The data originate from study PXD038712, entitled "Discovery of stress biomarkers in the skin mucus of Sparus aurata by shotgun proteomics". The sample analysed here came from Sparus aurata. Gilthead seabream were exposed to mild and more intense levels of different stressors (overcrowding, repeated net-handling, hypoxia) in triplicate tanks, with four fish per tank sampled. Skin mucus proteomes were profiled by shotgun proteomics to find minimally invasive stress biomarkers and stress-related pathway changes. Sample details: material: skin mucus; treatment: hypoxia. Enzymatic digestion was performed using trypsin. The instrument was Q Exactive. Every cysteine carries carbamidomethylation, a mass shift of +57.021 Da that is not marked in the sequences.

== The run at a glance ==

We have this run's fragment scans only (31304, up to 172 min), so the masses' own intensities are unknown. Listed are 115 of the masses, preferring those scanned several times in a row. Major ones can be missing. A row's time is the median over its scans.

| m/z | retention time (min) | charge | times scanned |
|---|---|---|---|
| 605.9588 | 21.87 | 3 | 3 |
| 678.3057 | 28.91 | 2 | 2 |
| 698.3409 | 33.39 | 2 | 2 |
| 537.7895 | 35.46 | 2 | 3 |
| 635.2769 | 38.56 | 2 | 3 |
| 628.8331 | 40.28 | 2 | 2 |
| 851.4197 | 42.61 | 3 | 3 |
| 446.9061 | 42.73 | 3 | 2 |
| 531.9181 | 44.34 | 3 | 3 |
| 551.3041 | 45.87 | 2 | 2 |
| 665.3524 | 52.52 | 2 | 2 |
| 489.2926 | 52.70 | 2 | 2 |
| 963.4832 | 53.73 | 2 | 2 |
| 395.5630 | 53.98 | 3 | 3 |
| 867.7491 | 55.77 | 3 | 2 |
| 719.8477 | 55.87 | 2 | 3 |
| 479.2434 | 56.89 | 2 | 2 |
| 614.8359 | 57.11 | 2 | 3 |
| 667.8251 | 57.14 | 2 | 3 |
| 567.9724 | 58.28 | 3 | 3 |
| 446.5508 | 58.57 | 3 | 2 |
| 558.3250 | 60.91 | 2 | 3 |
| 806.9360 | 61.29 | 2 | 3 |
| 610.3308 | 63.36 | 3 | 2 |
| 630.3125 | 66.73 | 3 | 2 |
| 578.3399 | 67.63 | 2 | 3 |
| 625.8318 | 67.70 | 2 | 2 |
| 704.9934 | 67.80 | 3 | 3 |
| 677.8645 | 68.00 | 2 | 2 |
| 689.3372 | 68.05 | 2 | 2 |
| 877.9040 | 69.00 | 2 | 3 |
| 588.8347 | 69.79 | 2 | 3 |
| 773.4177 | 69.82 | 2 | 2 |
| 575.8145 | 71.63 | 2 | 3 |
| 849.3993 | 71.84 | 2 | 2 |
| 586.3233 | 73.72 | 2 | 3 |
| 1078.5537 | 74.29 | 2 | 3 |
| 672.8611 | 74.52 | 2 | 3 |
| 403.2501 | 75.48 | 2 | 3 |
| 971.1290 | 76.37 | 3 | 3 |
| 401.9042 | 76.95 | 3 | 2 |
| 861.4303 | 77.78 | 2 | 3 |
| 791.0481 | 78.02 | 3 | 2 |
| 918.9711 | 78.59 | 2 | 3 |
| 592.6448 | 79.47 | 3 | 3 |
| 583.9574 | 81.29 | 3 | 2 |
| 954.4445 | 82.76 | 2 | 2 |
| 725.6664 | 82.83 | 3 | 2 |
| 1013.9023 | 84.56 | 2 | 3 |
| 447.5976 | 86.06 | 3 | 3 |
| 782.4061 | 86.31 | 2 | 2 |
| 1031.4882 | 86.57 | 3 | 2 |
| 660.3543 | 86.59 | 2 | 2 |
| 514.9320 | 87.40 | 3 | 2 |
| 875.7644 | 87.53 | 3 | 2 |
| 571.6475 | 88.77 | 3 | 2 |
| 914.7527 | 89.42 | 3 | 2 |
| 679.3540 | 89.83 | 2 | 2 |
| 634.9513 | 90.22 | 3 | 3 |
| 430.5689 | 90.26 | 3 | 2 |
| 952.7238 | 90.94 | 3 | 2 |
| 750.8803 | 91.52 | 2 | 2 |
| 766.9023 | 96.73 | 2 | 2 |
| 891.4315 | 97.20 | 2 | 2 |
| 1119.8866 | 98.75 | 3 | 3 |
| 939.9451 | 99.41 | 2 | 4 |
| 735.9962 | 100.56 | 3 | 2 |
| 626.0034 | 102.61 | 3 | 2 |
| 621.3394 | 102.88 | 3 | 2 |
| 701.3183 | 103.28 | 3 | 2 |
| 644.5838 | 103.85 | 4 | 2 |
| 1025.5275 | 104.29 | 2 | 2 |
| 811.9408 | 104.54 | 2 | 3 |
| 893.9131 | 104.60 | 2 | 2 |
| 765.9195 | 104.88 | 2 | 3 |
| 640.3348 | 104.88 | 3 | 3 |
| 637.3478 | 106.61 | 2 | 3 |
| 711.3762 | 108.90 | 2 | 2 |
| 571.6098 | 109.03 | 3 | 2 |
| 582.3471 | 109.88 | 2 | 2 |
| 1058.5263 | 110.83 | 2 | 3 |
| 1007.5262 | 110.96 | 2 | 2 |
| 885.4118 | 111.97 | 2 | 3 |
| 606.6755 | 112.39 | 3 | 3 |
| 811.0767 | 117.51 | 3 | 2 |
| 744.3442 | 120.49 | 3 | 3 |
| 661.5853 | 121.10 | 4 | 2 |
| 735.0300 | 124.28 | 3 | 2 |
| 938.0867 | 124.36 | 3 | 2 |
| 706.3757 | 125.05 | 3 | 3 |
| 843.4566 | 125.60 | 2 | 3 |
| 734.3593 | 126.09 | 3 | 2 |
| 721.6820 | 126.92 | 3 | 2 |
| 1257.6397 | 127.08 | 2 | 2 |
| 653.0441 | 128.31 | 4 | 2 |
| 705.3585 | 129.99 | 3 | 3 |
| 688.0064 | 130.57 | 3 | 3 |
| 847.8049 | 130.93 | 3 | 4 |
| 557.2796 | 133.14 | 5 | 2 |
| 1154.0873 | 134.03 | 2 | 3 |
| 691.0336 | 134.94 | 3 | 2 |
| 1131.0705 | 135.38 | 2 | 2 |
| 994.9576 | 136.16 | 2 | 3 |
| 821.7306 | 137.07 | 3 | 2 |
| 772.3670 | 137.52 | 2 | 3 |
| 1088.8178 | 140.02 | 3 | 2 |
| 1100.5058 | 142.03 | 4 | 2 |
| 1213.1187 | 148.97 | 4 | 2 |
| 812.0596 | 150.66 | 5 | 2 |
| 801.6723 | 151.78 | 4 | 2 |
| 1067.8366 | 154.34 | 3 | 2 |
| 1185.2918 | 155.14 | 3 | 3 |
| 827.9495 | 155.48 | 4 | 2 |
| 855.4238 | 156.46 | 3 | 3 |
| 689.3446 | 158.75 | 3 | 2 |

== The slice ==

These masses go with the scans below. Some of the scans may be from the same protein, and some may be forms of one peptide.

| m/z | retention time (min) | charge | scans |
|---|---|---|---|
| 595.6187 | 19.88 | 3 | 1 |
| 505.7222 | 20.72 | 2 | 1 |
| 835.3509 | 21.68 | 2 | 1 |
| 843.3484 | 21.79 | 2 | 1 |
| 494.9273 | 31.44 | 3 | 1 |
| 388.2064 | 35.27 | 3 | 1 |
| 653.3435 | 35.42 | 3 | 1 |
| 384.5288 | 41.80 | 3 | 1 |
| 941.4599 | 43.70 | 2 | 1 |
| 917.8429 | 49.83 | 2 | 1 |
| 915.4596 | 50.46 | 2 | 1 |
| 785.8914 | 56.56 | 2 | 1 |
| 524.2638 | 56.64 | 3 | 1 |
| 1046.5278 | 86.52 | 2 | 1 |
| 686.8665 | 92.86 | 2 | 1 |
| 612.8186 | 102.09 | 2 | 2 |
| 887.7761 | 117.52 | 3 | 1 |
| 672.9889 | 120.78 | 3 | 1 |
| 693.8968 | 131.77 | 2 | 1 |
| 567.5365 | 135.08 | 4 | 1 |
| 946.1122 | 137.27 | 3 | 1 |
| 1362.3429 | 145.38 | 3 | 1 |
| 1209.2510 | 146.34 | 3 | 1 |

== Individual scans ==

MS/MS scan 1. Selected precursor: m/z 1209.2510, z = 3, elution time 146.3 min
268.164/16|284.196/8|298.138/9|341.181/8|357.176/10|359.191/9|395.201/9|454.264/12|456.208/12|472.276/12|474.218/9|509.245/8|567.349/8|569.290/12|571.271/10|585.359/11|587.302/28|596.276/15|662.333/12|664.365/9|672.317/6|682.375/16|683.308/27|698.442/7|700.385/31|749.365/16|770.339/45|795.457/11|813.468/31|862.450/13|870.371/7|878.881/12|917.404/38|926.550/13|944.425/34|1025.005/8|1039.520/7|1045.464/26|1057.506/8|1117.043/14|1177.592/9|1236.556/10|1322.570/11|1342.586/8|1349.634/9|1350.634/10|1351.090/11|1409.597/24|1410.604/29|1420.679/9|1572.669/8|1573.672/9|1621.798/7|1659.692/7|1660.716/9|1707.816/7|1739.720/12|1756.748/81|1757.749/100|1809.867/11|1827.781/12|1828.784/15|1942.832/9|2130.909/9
Possible sequences:
#1 DISTGLLLLPVASTDTSNAPSYSNYQFSSSNGRY | secure
Protein: Envoplakin-like (LOC115575925, A0A671TZM8)
Assigned peaks: 395.201 (y3+ +GRY); 509.245 (y4+ +N); 596.276 (y5+ +S); 683.308 (y6+ +S); 770.339 (y7+ +S); 917.404 (y8+ +F); 1045.464 (y9+ +Q); 1322.570 (y11+ +NY); 1409.597 (y12+ +S); 1572.669 (y13+ +Y); 1659.692 (y14+ +S); 1756.748 (y15+ +P); 878.881 (y15++); 1827.781 (y16+ +A); 474.218 (b5+); 587.302 (b6+ +L); 700.385 (b7+ +L); 813.468 (b8+ +L); 926.550 (b9+ +L); 1739.720 (y15-NH3+); 870.371 (y15-NH3++); 298.138 (b3-H2O+); 456.208 (b5-H2O+); 569.290 (b6-H2O+); 682.375 (b7-H2O+); 795.457 (b8-H2O+); 268.164 (int. PVA); 284.196 (int. GLL); 359.191 (int. ISTG); 571.271 (int. PVASTD); 1410.604 (y12+ M+1); 1573.672 (y13+ M+1); 1757.749 (y15+ M+1); 1828.784 (y16+ M+1)

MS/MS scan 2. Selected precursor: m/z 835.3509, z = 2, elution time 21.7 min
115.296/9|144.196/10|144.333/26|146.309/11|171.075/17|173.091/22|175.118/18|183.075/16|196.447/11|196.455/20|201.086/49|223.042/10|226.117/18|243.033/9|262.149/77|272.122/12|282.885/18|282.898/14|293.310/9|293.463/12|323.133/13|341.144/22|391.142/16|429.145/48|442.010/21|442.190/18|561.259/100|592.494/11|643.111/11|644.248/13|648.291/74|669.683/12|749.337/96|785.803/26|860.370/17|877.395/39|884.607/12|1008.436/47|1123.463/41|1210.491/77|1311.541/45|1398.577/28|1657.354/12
Possible sequences:
#1 EAASTSDMQTSPSDSR | secure
Protein: Si:ch73-173p19.1 (si:ch73-173p19.1, A0A671YFL1)
Assigned peaks: 175.118 (y1+ +R); 262.149 (y2+ +S); 561.259 (y5+ +PSD); 648.291 (y6+ +S); 749.337 (y7+ +T); 877.395 (y8+ +Q); 1008.436 (y9+ +M); 1123.463 (y10+ +D); 1210.491 (y11+ +S); 1311.541 (y12+ +T); 1398.577 (y13+ +S); 201.086 (b2+ +EA); 272.122 (b3+ +A); 860.370 (y8-NH3+); 183.075 (b2-H2O+); 341.144 (b4-H2O+); 442.190 (b5-H2O+); 644.248 (b7-H2O+); 173.091 (a2+); 391.142 (int. STSD)

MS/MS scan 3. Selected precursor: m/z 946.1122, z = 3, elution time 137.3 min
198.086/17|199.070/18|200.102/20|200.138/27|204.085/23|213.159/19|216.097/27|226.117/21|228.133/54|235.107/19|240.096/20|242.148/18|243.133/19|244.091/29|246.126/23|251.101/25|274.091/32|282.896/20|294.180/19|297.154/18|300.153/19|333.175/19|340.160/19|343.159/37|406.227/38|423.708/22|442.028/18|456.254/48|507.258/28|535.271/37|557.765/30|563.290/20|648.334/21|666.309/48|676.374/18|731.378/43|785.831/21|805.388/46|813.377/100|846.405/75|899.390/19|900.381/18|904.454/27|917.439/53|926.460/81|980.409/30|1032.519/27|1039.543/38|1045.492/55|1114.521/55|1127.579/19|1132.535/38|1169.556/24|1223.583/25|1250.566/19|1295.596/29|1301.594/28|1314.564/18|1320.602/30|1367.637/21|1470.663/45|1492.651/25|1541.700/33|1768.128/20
Possible sequences:
#1 RALDFQDAQSYADDNSLLFMETSAK | secure
Protein: a variant or close relative of small monomeric GTPase (RAB5C, A0A671XSQ8)
Assigned peaks: 406.227 (y4+); 535.271 (y5+ +E); 666.309 (y6+ +M); 813.377 (y7+ +F); 926.460 (y8+ +L); 1039.543 (y9+ +L); 1470.663 (y13+); 1541.700 (y14+ +A); 456.254 (b4+); 731.378 (b6+ +FQ); 846.405 (b7+ +D); 423.708 (b7++); 917.439 (b8+ +A); 1045.492 (b9+ +Q); 1132.535 (b10+ +S); 1295.596 (b11+ +Y); 899.390 (b16++); 200.138 (y2-H2O+); 1223.583 (y11-NH3+); 1114.521 (b10-H2O+); 557.765 (b10-H2O++); 198.086 (int. QS-H2O); 200.102 (int. AQ); 216.097 (int. QS); 235.107 (int. YA); 244.091 (int. QD); 251.101 (int. SY); 300.153 (int. ALD)

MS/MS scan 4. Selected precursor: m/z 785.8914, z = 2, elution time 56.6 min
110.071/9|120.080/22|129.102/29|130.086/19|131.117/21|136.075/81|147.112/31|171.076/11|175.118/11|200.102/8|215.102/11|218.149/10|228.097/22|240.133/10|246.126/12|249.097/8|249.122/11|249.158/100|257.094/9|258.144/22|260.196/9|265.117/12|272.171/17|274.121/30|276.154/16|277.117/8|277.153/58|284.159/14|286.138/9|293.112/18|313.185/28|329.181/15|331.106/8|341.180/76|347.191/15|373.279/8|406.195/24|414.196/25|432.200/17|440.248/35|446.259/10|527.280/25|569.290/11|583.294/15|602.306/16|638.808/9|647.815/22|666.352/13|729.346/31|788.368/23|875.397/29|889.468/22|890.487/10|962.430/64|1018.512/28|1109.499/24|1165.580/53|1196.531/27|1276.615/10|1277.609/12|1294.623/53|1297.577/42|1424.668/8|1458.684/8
Possible sequences:
#1 IYEFENTRIEEK | secure
Protein: Envoplakin-like (LOC115575925, A0A671TZM8)
Assigned peaks: 147.112 (y1+ +K); 276.154 (y2+ +E); 889.468 (y7+); 1018.512 (y8+ +E); 1165.580 (y9+ +F); 583.294 (y9++); 1294.623 (y10+ +E); 647.815 (y10++); 729.346 (y11++ +Y); 277.153 (b2+ +IY); 406.195 (b3+ +E); 1424.668 (b11+); 129.102 (y1-H2O+); 130.086 (y1-NH3+); 258.144 (y2-H2O+); 1276.615 (y10-H2O+); 638.808 (y10-H2O++); 1277.609 (b10-H2O+); 249.158 (a2+); 249.122 (int. EF-CO); 265.117 (int. YE-CO); 277.117 (int. EF); 293.112 (int. YE); 120.080 (immonium F); 136.075 (immonium Y)

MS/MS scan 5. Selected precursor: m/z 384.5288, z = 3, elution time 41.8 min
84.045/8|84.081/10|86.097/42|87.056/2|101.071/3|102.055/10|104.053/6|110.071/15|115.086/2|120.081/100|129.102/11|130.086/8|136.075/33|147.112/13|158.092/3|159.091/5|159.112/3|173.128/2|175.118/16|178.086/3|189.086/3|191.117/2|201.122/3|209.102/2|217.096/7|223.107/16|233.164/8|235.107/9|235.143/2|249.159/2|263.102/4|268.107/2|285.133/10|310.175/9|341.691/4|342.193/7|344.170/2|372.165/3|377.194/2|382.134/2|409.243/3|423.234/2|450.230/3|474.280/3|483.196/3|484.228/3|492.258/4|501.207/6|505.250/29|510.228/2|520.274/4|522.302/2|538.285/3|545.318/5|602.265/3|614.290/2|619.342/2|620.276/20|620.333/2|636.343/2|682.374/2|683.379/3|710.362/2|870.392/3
Possible sequences:
#1 FHSEIEVYK | secure
Protein: Envoplakin-like (LOC115575925, A0A671TZM8)
Assigned peaks: 147.112 (y1+ +K); 310.175 (y2+ +Y); 409.243 (y3+ +V); 538.285 (y4+ +E); 285.133 (b2+ +FH); 372.165 (b3+ +S); 501.207 (b4+ +E); 614.290 (b5+ +I); 129.102 (y1-H2O+); 130.086 (y1-NH3+); 520.274 (y4-H2O+); 483.196 (b4-H2O+); 344.170 (a3+); 84.045 (immonium E-H2O); 84.081 (immonium K-NH3); 86.097 (immonium L/I); 102.055 (immonium E); 110.071 (immonium H); 120.081 (immonium F); 136.075 (immonium Y)

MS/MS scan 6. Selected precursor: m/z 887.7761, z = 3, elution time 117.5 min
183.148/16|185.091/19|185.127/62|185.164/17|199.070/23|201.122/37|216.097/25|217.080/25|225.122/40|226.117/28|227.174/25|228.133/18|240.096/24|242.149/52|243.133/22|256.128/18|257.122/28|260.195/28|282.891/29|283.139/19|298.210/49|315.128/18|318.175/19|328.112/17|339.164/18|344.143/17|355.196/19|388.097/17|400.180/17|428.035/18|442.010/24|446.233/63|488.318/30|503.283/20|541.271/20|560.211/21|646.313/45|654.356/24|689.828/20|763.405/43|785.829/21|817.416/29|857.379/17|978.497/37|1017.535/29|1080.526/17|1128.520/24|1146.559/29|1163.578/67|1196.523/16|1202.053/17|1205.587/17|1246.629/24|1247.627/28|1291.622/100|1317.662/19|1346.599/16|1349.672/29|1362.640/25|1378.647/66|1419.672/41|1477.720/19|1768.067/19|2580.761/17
Possible sequences:
#1 LQQSELSLDDLGSEESLYIQEHK | probable
Protein: Death domain-associated protein 6 (daxx, A0A671TGF5)
Assigned peaks: 541.271 (y4+); 654.356 (y5+ +I); 817.416 (y6+ +Y); 1017.535 (y8+ +SL); 1362.640 (y11+ +SEE); 1419.672 (y12+ +G); 242.149 (b2+ +LQ); 1202.053 (y21-NH3++); 225.122 (b2-NH3+)

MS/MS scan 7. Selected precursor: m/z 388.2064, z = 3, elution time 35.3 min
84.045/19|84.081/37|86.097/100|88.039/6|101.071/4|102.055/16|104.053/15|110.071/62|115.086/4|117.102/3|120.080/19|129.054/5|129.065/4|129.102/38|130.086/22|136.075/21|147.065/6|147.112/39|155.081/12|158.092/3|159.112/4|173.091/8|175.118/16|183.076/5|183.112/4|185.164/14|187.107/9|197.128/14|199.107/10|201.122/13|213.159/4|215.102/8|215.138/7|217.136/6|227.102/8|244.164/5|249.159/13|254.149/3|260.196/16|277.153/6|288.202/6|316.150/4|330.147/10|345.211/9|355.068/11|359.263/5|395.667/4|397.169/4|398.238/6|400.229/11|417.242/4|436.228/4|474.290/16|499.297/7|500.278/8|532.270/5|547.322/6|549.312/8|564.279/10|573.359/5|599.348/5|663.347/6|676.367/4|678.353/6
Possible sequences:
#1 HPEASHMLLK | secure
Protein: Uroporphyrinogen decarboxylase (UROD, A0A671WWX7)
Assigned peaks: 147.112 (y1+ +K); 260.196 (y2+ +L); 400.229 (y7++); 330.147 (b6++); 395.667 (b7++ +M); 129.102 (y1-H2O+); 130.086 (y1-NH3+); 84.045 (immonium E-H2O); 84.081 (immonium K-NH3); 86.097 (immonium L/I); 102.055 (immonium E); 104.053 (immonium M); 110.071 (immonium H)

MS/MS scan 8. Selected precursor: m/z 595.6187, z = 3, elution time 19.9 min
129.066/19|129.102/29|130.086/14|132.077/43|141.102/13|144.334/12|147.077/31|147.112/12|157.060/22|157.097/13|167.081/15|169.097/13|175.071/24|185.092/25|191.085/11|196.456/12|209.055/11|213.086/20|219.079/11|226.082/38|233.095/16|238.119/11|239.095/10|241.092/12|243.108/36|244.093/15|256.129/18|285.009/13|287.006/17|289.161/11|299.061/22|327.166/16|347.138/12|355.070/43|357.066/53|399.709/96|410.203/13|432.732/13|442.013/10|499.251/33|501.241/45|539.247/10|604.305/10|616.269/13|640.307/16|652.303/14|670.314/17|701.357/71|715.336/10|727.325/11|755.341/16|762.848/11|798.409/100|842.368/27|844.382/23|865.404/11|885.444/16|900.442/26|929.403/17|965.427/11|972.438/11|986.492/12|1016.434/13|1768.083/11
Possible sequences:
#1 NQPSAATETSPPSGQGQK | probable
Protein: Si:ch73-173p19.1 (si:ch73-173p19.1, A0A671YFL1)
Assigned peaks: 147.112 (y1+ +K); 604.305 (y6+); 701.357 (y7+ +P); 798.409 (y8+ +P); 399.709 (y8++); 885.444 (y9+ +S); 986.492 (y10+ +T); 243.108 (b2+ +NQ); 670.314 (b7+); 129.102 (y1-H2O+); 130.086 (y1-NH3+); 226.082 (b2-NH3+); 652.303 (b7-H2O+); 238.119 (int. PSA-H2O); 256.129 (int. PSA); 327.166 (int. PSAA)

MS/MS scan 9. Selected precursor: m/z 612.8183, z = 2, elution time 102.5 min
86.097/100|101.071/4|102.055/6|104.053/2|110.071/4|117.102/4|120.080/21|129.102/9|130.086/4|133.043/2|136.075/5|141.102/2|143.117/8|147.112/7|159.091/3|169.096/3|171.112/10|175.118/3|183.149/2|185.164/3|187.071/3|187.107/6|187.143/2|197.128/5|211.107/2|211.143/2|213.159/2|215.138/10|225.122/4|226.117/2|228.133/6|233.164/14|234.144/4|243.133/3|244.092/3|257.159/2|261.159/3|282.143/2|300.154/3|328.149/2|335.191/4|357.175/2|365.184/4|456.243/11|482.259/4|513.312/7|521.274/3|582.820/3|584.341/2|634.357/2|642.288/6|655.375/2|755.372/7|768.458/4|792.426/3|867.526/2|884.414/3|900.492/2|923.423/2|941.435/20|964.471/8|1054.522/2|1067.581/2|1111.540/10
Possible sequences:
#1 IGIGELCFTSK | secure
Protein: Lymphocyte antigen-6, epidermis (spaca4l, A0A671X4Y4)
Assigned peaks: 147.112 (y1+ +K); 234.144 (y2+ +S); 335.191 (y3+ +T); 482.259 (y4+ +F); 642.288 (y5+ +C); 755.372 (y6+ +L); 884.414 (y7+ +E); 941.435 (y8+ +G); 1054.522 (y9+ +I); 1111.540 (y10+ +G); 171.112 (b2+ +IG); 129.102 (y1-H2O+); 130.086 (y1-NH3+); 923.423 (y8-H2O+); 143.117 (a2+); 187.071 (int. GE); 215.138 (int. EL-CO); 225.122 (int. EL-H2O); 228.133 (int. GIG); 243.133 (int. EL); 282.143 (int. IGE-H2O); 300.154 (int. IGE); 357.175 (int. GIGE); 86.097 (immonium L/I); 102.055 (immonium E); 120.080 (immonium F); 133.043 (immonium C(cam))

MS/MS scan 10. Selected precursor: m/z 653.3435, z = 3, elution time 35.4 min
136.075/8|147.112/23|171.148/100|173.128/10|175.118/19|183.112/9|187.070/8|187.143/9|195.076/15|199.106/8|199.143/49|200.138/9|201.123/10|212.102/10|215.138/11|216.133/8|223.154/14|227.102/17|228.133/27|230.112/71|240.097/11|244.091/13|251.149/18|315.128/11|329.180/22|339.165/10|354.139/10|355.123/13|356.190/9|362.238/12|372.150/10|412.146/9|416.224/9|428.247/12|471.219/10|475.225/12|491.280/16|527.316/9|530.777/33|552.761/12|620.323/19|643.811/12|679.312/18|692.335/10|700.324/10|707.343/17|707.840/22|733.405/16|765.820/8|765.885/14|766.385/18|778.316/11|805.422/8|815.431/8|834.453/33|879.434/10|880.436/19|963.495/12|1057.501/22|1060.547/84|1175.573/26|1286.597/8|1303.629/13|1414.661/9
Possible sequences:
#1 VVTQVQQDPETLEESKK | secure
Protein: Envoplakin-like (LOC115575925, A0A671TZM8)
Assigned peaks: 147.112 (y1+ +K); 362.238 (y3+ +SK); 491.280 (y4+ +E); 620.323 (y5+ +E); 733.405 (y6+ +L); 834.453 (y7+ +T); 963.495 (y8+ +E); 1060.547 (y9+ +P); 530.777 (y9++); 1175.573 (y10+ +D); 1303.629 (y11+ +Q); 765.885 (y13++ +VQ); 880.436 (y15++ +TQ); 199.143 (b2+ +VV); 428.247 (b4+ +TQ); 527.316 (b5+ +V); 1286.597 (y11-NH3+); 643.811 (y11-NH3++); 1414.661 (y12-NH3+); 707.343 (y12-H2O++); 707.840 (y12-NH3++); 171.148 (a2+); 173.128 (int. VT-CO); 183.112 (int. VT-H2O); 187.143 (int. TL-CO); 199.106 (int. PE-CO); 200.138 (int. QV-CO); 201.123 (int. VT); 212.102 (int. TQ-H2O); 215.138 (int. TL); 216.133 (int. SK); 227.102 (int. PE); 228.133 (int. QV); 230.112 (int. TQ); 244.091 (int. QD); 329.180 (int. VTQ); 356.190 (int. QVQ); 372.150 (int. QQD); 471.219 (int. VQQD); 766.385 (y13++ M+1)

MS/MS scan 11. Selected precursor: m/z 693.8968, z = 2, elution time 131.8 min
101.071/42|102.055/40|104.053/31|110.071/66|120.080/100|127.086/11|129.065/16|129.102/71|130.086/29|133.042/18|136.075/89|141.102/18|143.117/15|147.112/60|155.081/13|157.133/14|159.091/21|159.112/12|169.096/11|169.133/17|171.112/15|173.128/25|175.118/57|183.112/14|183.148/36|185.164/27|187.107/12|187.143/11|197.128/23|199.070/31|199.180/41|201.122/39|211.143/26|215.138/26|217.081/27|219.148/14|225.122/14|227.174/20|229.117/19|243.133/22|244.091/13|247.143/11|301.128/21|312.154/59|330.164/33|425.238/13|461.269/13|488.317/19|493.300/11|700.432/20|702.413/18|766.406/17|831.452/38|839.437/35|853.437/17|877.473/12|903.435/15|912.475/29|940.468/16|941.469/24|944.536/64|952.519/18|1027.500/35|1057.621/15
Possible sequences:
#1 ESLIIELQNSIK | secure
Protein: Envoplakin-like (LOC115575925, A0A671TZM8)
Assigned peaks: 147.112 (y1+ +K); 461.269 (y4+ +NSI); 702.413 (y6+ +LQ); 831.452 (y7+ +E); 944.536 (y8+ +I); 1057.621 (y9+ +I); 217.081 (b2+ +ES); 330.164 (b3+ +L); 129.102 (y1-H2O+); 130.086 (y1-NH3+); 199.070 (b2-H2O+); 312.154 (b3-H2O+); 425.238 (b4-H2O+); 102.055 (a1+); 101.071 (immonium Q)

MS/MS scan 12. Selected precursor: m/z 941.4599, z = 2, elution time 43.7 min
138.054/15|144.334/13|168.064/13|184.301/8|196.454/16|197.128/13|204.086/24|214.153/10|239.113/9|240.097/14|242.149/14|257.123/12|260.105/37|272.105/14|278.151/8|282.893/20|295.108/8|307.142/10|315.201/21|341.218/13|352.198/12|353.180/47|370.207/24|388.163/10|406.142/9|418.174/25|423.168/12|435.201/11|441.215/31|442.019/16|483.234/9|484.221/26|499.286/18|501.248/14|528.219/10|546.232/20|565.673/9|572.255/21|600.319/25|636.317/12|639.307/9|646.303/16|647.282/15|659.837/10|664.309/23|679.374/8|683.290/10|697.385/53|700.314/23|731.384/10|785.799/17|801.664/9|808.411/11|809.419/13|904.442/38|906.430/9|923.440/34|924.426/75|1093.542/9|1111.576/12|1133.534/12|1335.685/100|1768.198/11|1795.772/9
Possible sequences:
#1 VAAQMLHGGGARWNSGNR | favoured
Protein: Carnitine O-acetyltransferase (CRAT, A0A671UIP2), if the peptide is right
Assigned peaks: 242.149 (b3+ +VAA); 370.207 (b4+ +Q); 501.248 (b5+ +M); 808.411 (b8+ +LHG); 352.198 (b4-H2O+); 353.180 (b4-NH3+); 483.234 (b5-H2O+); 484.221 (b5-NH3+); 904.442 (b10-H2O+); 214.153 (a3+); 388.163 (int. WNS)

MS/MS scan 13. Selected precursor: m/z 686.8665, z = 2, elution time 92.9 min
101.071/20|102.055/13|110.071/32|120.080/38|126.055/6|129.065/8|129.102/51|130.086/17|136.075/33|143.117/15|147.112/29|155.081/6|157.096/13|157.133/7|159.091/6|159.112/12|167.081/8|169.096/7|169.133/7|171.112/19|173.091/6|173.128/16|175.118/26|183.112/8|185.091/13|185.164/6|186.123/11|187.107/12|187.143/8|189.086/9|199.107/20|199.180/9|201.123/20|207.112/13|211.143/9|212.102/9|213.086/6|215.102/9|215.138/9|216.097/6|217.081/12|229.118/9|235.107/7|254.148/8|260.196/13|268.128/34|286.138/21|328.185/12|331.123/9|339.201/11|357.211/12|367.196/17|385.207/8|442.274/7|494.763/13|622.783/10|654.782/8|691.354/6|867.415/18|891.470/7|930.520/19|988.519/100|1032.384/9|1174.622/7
Possible sequences:
#1 TPSVPSLCALATR | secure
Protein: Si:ch73-173p19.1 (si:ch73-173p19.1, A0A671YFL1)
Assigned peaks: 175.118 (y1+ +R); 691.354 (y6+); 891.470 (y8+ +SL); 988.519 (y9+ +P); 494.763 (y9++); 1174.622 (y11+ +SV); 199.107 (b2+ +TP); 286.138 (b3+ +S); 385.207 (b4+ +V); 442.274 (y4-H2O+); 268.128 (b3-H2O+); 367.196 (b4-H2O+); 171.112 (a2+); 357.211 (a4+)

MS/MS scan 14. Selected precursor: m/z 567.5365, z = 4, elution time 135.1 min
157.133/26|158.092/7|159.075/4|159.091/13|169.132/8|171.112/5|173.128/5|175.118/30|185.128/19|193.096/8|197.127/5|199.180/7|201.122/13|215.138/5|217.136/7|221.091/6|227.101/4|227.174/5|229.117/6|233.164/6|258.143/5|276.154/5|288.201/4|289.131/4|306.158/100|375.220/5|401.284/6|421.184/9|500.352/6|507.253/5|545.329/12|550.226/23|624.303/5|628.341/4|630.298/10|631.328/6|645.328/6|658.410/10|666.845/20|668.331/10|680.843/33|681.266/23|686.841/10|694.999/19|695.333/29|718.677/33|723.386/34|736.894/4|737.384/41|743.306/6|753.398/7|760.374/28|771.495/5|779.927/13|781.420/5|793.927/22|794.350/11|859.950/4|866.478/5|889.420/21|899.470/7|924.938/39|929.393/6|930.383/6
Possible sequences:
#1 IALEEERREYAILMEDMR | secure
Protein: Envoplakin-like (LOC115575925, A0A671TZM8)
Assigned peaks: 175.118 (y1+ +R); 306.158 (y2+ +M); 421.184 (y3+ +D); 550.226 (y4+ +E); 681.266 (y5+ +M); 794.350 (y6+ +L); 694.999 (y16+++); 718.677 (y17+++ +A); 185.128 (b2+ +IA); 645.328 (b10++); 680.843 (b11++ +A); 737.384 (b12++ +I); 793.927 (b13++ +L); 158.092 (y1-NH3+); 289.131 (y2-NH3+); 889.420 (y7-H2O+); 157.133 (a2+); 199.180 (int. IL-CO); 227.174 (int. IL); 695.333 (y16+++ M+1)

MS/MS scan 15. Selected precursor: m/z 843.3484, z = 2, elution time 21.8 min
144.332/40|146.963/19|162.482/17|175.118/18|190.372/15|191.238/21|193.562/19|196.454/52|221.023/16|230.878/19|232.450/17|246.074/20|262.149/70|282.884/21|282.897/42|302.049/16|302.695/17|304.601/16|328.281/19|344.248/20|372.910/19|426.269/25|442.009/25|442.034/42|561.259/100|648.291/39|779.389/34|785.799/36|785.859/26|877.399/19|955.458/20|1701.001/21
Relative to scan 2, the neutral mass is about 15.99 Da heavier. Recurring here: scan 2's y1+, y2+, y5+, y6+ and y8+.
Possible sequences:
#1 EAASTSDM(ox)QTSPSDSR | probable
Protein: Si:ch73-173p19.1 (si:ch73-173p19.1, A0A671YFL1)
Assigned peaks: 175.118 (y1+ +R); 262.149 (y2+ +S); 561.259 (y5+ +PSD); 648.291 (y6+ +S); 877.399 (y8+ +QT)

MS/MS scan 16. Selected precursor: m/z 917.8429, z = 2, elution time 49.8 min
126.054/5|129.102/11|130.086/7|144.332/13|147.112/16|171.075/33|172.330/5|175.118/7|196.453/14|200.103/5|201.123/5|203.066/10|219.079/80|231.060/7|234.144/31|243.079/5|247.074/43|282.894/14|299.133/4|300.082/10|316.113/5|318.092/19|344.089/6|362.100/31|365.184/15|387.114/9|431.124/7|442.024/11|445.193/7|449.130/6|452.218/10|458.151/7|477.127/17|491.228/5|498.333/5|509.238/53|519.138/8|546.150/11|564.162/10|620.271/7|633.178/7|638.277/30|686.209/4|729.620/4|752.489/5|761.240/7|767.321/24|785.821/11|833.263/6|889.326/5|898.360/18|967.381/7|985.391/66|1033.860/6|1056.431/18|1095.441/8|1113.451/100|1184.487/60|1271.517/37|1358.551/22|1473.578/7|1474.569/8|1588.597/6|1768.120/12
Possible sequences:
#1 DMDDSSAGASMEEGSMSK | secure
Protein: SWI/SNF related, matrix associated, actin dependent regulator of chromatin subfamily c member 2 (smarcc1a, A0A671UVZ3)
Assigned peaks: 147.112 (y1+ +K); 234.144 (y2+ +S); 365.184 (y3+ +M); 452.218 (y4+ +S); 509.238 (y5+ +G); 638.277 (y6+ +E); 767.321 (y7+ +E); 898.360 (y8+ +M); 985.391 (y9+ +S); 1056.431 (y10+ +A); 1113.451 (y11+ +G); 1184.487 (y12+ +A); 1271.517 (y13+ +S); 1358.551 (y14+ +S); 1473.578 (y15+ +D); 1588.597 (y16+ +D); 247.074 (b2+ +DM); 362.100 (b3+ +D); 477.127 (b4+ +D); 564.162 (b5+ +S); 129.102 (y1-H2O+); 130.086 (y1-NH3+); 491.228 (y5-H2O+); 620.271 (y6-H2O+); 967.381 (y9-H2O+); 1095.441 (y11-H2O+); 344.089 (b3-H2O+); 546.150 (b5-H2O+); 633.178 (b6-H2O+); 761.240 (b8-H2O+); 219.079 (a2+); 449.130 (a4+); 200.103 (int. AGA); 203.066 (int. DS); 231.060 (int. DD); 300.082 (int. DDS-H2O); 316.113 (int. EEG); 318.092 (int. DDS); 1474.569 (y15+ M+1)

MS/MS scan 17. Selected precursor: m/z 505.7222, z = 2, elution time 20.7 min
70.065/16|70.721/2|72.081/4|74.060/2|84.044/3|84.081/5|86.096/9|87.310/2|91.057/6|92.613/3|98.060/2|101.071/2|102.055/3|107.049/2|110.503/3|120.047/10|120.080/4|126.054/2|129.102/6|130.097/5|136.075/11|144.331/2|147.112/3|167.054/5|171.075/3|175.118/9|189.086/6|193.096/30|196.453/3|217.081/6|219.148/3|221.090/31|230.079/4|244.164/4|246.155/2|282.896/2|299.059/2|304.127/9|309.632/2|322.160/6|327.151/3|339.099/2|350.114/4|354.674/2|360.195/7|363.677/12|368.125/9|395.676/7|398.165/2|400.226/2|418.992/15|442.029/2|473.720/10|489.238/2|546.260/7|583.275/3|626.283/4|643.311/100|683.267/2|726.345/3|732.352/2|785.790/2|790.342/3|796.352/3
Possible sequences:
#1 GYM(ox)PGENAR | secure
Protein: Envoplakin-like (LOC115575925, A0A671TZM8)
Assigned peaks: 175.118 (y1+ +R); 246.155 (y2+ +A); 360.195 (y3+ +N); 489.238 (y4+ +E); 546.260 (y5+ +G); 643.311 (y6+ +P); 322.160 (y6++); 790.342 (y7+ +M(ox)); 395.676 (y7++); 221.090 (b2+ +GY); 368.125 (b3+ +M(ox)); 626.283 (y6-NH3+); 726.345 (y7-CH4SO+); 363.677 (y7-CH4SO++); 304.127 (b3-CH4SO+); 350.114 (b3-H2O+); 193.096 (a2+); 473.720 (precursor-CH4SO++); 398.165 (int. PGEN); 70.065 (immonium P); 84.044 (immonium E-H2O); 102.055 (immonium E); 136.075 (immonium Y)

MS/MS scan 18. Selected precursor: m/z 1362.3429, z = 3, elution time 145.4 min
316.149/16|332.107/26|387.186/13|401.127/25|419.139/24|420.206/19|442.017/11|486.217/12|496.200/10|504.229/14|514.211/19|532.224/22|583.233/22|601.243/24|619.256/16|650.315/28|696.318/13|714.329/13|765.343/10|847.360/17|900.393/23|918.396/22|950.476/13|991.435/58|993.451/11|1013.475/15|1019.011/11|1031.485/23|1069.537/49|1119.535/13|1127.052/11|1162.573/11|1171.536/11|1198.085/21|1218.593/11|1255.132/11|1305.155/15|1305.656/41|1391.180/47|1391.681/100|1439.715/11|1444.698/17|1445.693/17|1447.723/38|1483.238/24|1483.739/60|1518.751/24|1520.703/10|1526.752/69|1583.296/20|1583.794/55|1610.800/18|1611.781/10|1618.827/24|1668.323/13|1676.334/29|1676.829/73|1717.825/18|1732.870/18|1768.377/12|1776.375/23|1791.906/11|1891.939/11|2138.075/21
Possible sequences: no confident match

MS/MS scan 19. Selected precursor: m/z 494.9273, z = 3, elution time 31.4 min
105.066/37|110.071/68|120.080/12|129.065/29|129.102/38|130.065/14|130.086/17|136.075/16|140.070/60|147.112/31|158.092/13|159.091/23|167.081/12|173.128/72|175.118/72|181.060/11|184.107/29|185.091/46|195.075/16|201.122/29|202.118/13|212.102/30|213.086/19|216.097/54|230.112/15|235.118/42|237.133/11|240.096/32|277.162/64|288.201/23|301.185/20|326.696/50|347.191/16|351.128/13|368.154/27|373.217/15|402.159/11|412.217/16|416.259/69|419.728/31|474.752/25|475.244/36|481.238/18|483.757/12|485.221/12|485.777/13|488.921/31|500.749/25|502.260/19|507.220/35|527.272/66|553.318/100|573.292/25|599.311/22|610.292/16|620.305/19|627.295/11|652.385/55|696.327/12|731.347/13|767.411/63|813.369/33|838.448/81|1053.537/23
Possible sequences:
#1 QTSLSQADVHQIR | secure
Protein: Envoplakin-like (LOC115575925, A0A671TZM8)
Assigned peaks: 175.118 (y1+ +R); 288.201 (y2+ +I); 416.259 (y3+ +Q); 553.318 (y4+ +H); 277.162 (y4++); 652.385 (y5+ +V); 326.696 (y5++); 767.411 (y6+ +D); 838.448 (y7+ +A); 419.728 (y7++); 483.757 (y8++ +Q); 1053.537 (y9+ +S); 527.272 (y9++); 230.112 (b2+ +QT); 158.092 (y1-NH3+); 474.752 (y8-H2O++); 475.244 (y8-NH3++); 212.102 (b2-H2O+); 213.086 (b2-NH3+); 412.217 (b4-H2O+); 813.369 (b8-H2O+); 202.118 (a2+); 488.921 (precursor-H2O+++); 173.128 (int. SL-CO); 201.122 (int. SL); 216.097 (int. SQ); 237.133 (int. VH); 402.159 (int. SQAD); 110.071 (immonium H)

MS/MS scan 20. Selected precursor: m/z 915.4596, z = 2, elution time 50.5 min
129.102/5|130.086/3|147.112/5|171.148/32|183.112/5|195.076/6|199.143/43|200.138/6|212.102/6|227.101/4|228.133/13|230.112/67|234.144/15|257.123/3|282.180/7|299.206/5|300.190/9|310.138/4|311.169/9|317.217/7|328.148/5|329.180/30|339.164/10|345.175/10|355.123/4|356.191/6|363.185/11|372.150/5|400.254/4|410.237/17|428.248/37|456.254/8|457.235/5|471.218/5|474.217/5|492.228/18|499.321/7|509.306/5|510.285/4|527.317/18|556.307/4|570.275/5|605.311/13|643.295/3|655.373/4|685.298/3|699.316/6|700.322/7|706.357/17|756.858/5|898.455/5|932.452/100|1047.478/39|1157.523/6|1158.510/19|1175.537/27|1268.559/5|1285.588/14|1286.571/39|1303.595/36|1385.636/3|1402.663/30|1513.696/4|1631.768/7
Relative to scan 10, the neutral mass is about 128.10 Da lighter. Recurring here: scan 10's b2+, b4+, b5+ and y1+. Moved by the same mass: scan 10's y4+ to 363.185 (y3+ here), y5+ to 492.228 (y4+ here), y6+ to 605.311 (y5+ here), y7+ to 706.357 (y6+ here), y9+ to 932.452 (y8+ here).
Possible sequences:
#1 VVTQVQQDPETLEESK | secure
Protein: Envoplakin-like (LOC115575925, A0A671TZM8)
Assigned peaks: 147.112 (y1+ +K); 234.144 (y2+ +S); 363.185 (y3+ +E); 492.228 (y4+ +E); 605.311 (y5+ +L); 706.357 (y6+ +T); 932.452 (y8+ +PE); 1047.478 (y9+ +D); 1175.537 (y10+ +Q); 1303.595 (y11+ +Q); 1402.663 (y12+ +V); 1631.768 (y14+ +TQ); 199.143 (b2+ +VV); 300.190 (b3+ +T); 428.248 (b4+ +Q); 527.317 (b5+ +V); 655.373 (b6+ +Q); 898.455 (b8+ +QD); 129.102 (y1-H2O+); 130.086 (y1-NH3+); 345.175 (y3-H2O+); 474.217 (y4-H2O+); 1157.523 (y10-H2O+); 1158.510 (y10-NH3+); 1285.588 (y11-H2O+); 1286.571 (y11-NH3+); 643.295 (y11-H2O++); 1385.636 (y12-NH3+); 1513.696 (y13-NH3+); 756.858 (y13-H2O++); 282.180 (b3-H2O+); 410.237 (b4-H2O+); 509.306 (b5-H2O+); 510.285 (b5-NH3+); 171.148 (a2+); 400.254 (a4+); 499.321 (a5+); 200.138 (int. QV-CO); 212.102 (int. TQ-H2O); 227.101 (int. PE); 228.133 (int. QV); 230.112 (int. TQ); 257.123 (int. QQ); 310.138 (int. PET-H2O); 311.169 (int. VTQ-H2O); 328.148 (int. PET); 329.180 (int. VTQ); 356.191 (int. QVQ); 372.150 (int. QQD); 457.235 (int. TQVQ); 471.218 (int. VQQD); 570.275 (int. PETLE); 699.316 (int. PETLEE)

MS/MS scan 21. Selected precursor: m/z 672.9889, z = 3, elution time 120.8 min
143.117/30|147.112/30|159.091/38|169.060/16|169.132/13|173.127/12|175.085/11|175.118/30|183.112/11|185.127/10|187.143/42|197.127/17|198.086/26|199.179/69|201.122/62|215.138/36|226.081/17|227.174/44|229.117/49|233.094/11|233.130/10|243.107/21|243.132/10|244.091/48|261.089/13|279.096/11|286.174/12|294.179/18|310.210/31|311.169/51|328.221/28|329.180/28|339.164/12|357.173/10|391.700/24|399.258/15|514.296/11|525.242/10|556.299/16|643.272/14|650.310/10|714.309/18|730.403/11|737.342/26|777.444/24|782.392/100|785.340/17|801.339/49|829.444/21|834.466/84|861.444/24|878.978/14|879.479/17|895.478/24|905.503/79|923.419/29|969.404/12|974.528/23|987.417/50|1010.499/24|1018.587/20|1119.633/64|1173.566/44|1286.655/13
Possible sequences:
#1 VEMENQIYDIPEHLMR | secure
Protein: Hexokinase-2 (hk2, A0A671Y8X4)
Assigned peaks: 175.118 (y1+ +R); 556.299 (y4+ +HLM); 782.392 (y6+ +PE); 391.700 (y6++); 895.478 (y7+ +I); 1010.499 (y8+ +D); 1173.566 (y9+ +Y); 1286.655 (y10+ +I); 229.117 (b2+ +VE); 201.122 (a2+)
Apparently also in the isolation window: IITLAGPTTAIFK (2+), giving 147.112 (y1+); 227.174 (b2+); 294.179 (y2+); 328.221 (b3+); 777.444 (y7+); 834.466 (y8+); 905.503 (y9+); 1018.587 (y10+); 1119.633 (y11+)

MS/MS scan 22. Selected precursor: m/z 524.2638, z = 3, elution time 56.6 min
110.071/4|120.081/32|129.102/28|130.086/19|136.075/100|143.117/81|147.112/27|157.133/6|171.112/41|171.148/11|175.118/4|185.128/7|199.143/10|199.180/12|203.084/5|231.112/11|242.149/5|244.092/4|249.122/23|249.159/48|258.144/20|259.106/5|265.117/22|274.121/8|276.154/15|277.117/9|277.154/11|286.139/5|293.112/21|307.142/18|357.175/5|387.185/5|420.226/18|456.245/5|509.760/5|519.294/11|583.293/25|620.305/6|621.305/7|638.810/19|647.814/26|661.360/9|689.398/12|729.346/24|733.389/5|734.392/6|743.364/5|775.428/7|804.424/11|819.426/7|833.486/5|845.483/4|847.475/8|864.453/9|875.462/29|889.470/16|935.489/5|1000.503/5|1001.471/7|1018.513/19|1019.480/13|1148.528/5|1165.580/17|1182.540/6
The same neutral mass as scan 4, in a different charge state and at about the same time. The peaks in common include that scan's y1+, y2+, y7+, y8+, y9+, y9++, y10++ and y11++.
Possible sequences:
#1 IYEFENTRIEEK | secure
Protein: Envoplakin-like (LOC115575925, A0A671TZM8)
Assigned peaks: 147.112 (y1+ +K); 276.154 (y2+ +E); 775.428 (y6+); 889.470 (y7+ +N); 1018.513 (y8+ +E); 509.760 (y8++); 1165.580 (y9+ +F); 583.293 (y9++); 647.814 (y10++ +E); 729.346 (y11++ +Y); 277.154 (b2+ +IY); 129.102 (y1-H2O+); 130.086 (y1-NH3+); 258.144 (y2-H2O+); 387.185 (y3-H2O+); 1000.503 (y8-H2O+); 638.810 (y10-H2O++); 249.159 (a2+); 244.092 (int. EN); 249.122 (int. EF-CO); 259.106 (int. EF-H2O); 265.117 (int. YE-CO); 277.117 (int. EF); 293.112 (int. YE); 120.081 (immonium F); 136.075 (immonium Y)
Apparently also in the isolation window: AVADGIVLCK (2+), giving 171.112 (b2+); 242.149 (b3+); 307.142 (y2+); 357.175 (b4+); 420.226 (y3+); 519.294 (y4+); 689.398 (y6+); 804.424 (y7+); 875.462 (y8+)

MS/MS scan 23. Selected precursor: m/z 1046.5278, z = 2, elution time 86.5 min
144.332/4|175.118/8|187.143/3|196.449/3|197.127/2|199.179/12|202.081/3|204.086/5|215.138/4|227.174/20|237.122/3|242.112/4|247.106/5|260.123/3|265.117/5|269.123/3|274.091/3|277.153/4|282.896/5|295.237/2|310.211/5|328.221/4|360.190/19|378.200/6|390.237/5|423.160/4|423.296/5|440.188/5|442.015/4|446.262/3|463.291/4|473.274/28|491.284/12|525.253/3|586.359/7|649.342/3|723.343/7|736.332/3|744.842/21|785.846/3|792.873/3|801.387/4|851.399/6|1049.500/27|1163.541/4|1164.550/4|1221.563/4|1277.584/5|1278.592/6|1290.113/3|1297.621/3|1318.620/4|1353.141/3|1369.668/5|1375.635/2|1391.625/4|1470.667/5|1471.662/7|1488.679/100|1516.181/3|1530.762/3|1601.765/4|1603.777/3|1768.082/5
Possible sequences:
#1 ILYTIPNGGNPTGASMTTQR | secure
Protein: Kynurenine/alpha-aminoadipate aminotransferase, mitochondrial (AADAT, A0A671W4D8)
Assigned peaks: 175.118 (y1+ +R); 723.343 (y6+); 851.399 (y8+ +GA); 1049.500 (y10+ +PT); 525.253 (y10++); 1163.541 (y11+ +N); 1277.584 (y13+ +GG); 1391.625 (y14+ +N); 1488.679 (y15+ +P); 744.842 (y15++); 1601.765 (y16+ +I); 801.387 (y16++); 227.174 (b2+ +IL); 390.237 (b3+ +Y); 491.284 (b4+ +T); 1470.667 (y15-H2O+); 1471.662 (y15-NH3+); 736.332 (y15-NH3++); 792.873 (y16-NH3++); 473.274 (b4-H2O+); 586.359 (b5-H2O+); 199.179 (a2+); 463.291 (a4+); 187.143 (int. TI-CO); 197.127 (int. TI-H2O); 215.138 (int. TI); 237.122 (int. YT-CO); 247.106 (int. YT-H2O); 265.117 (int. YT); 269.123 (int. PNG); 277.153 (int. LY); 360.190 (int. LYT-H2O); 378.200 (int. LYT); 440.188 (int. PNGGN); 1164.550 (y11+ M+1); 1278.592 (y13+ M+1)

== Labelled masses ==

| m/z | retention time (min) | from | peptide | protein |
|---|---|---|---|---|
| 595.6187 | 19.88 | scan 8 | NQPSAATETSPPSGQGQK | si:ch73-173p19.1 |
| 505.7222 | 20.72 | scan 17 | GYM(ox)PGENAR | Envoplakin-like (A0A671TZM8) |
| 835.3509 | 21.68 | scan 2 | EAASTSDMQTSPSDSR | si:ch73-173p19.1 |
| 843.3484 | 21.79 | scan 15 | EAASTSDM(ox)QTSPSDSR | si:ch73-173p19.1 |
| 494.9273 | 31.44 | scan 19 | QTSLSQADVHQIR | Envoplakin-like (A0A671TZM8) |
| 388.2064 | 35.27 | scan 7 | HPEASHMLLK | UROD |
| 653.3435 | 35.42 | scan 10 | VVTQVQQDPETLEESKK | Envoplakin-like (A0A671TZM8) |
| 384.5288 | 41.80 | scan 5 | FHSEIEVYK | Envoplakin-like (A0A671TZM8) |
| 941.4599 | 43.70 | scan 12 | VAAQMLHGGGARWNSGNR (uncertain) | CRAT, if the peptide is right |
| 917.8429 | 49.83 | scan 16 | DMDDSSAGASMEEGSMSK | smarcc1a |
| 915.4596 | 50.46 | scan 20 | VVTQVQQDPETLEESK | Envoplakin-like (A0A671TZM8) |
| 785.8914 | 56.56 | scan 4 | IYEFENTRIEEK | Envoplakin-like (A0A671TZM8) |
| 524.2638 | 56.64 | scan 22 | IYEFENTRIEEK | Envoplakin-like (A0A671TZM8) |
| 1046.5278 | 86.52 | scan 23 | ILYTIPNGGNPTGASMTTQR | AADAT |
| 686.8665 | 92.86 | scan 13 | TPSVPSLCALATR | si:ch73-173p19.1 |
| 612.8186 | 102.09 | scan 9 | IGIGELCFTSK | spaca4l |
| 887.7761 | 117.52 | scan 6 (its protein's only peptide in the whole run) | LQQSELSLDDLGSEESLYIQEHK | daxx (rests on one peptide) |
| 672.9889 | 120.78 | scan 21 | VEMENQIYDIPEHLMR | hk2 |
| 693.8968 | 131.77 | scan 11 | ESLIIELQNSIK | Envoplakin-like (A0A671TZM8) |
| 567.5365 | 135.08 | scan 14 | IALEEERREYAILMEDMR | Envoplakin-like (A0A671TZM8) |
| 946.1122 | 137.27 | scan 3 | RALDFQDAQSYADDNSLLFMETSAK | a variant or close relative of RAB5C |
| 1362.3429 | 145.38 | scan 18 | unassigned | - |
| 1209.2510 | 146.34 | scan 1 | DISTGLLLLPVASTDTSNAPSYSNYQFSSSNGRY | Envoplakin-like (A0A671TZM8) |

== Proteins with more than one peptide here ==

- Scans 1, 4, 5, 10, 11, 14, 17, 19, 20 and 22: 9 peptides of Envoplakin-like (LOC115575925, A0A671TZM8). These scans cover residues 670-678, 817-833, 836-853, 1099-1111, 1125-1136, 1329-1340, 1597-1605 and 1676-1709 of its 1709 residues.
- Scans 2, 8, 13 and 15: 3 peptides of Si:ch73-173p19.1 (si:ch73-173p19.1, A0A671YFL1). These scans cover residues 74-89, 163-180 and 467-479 of its 922 residues.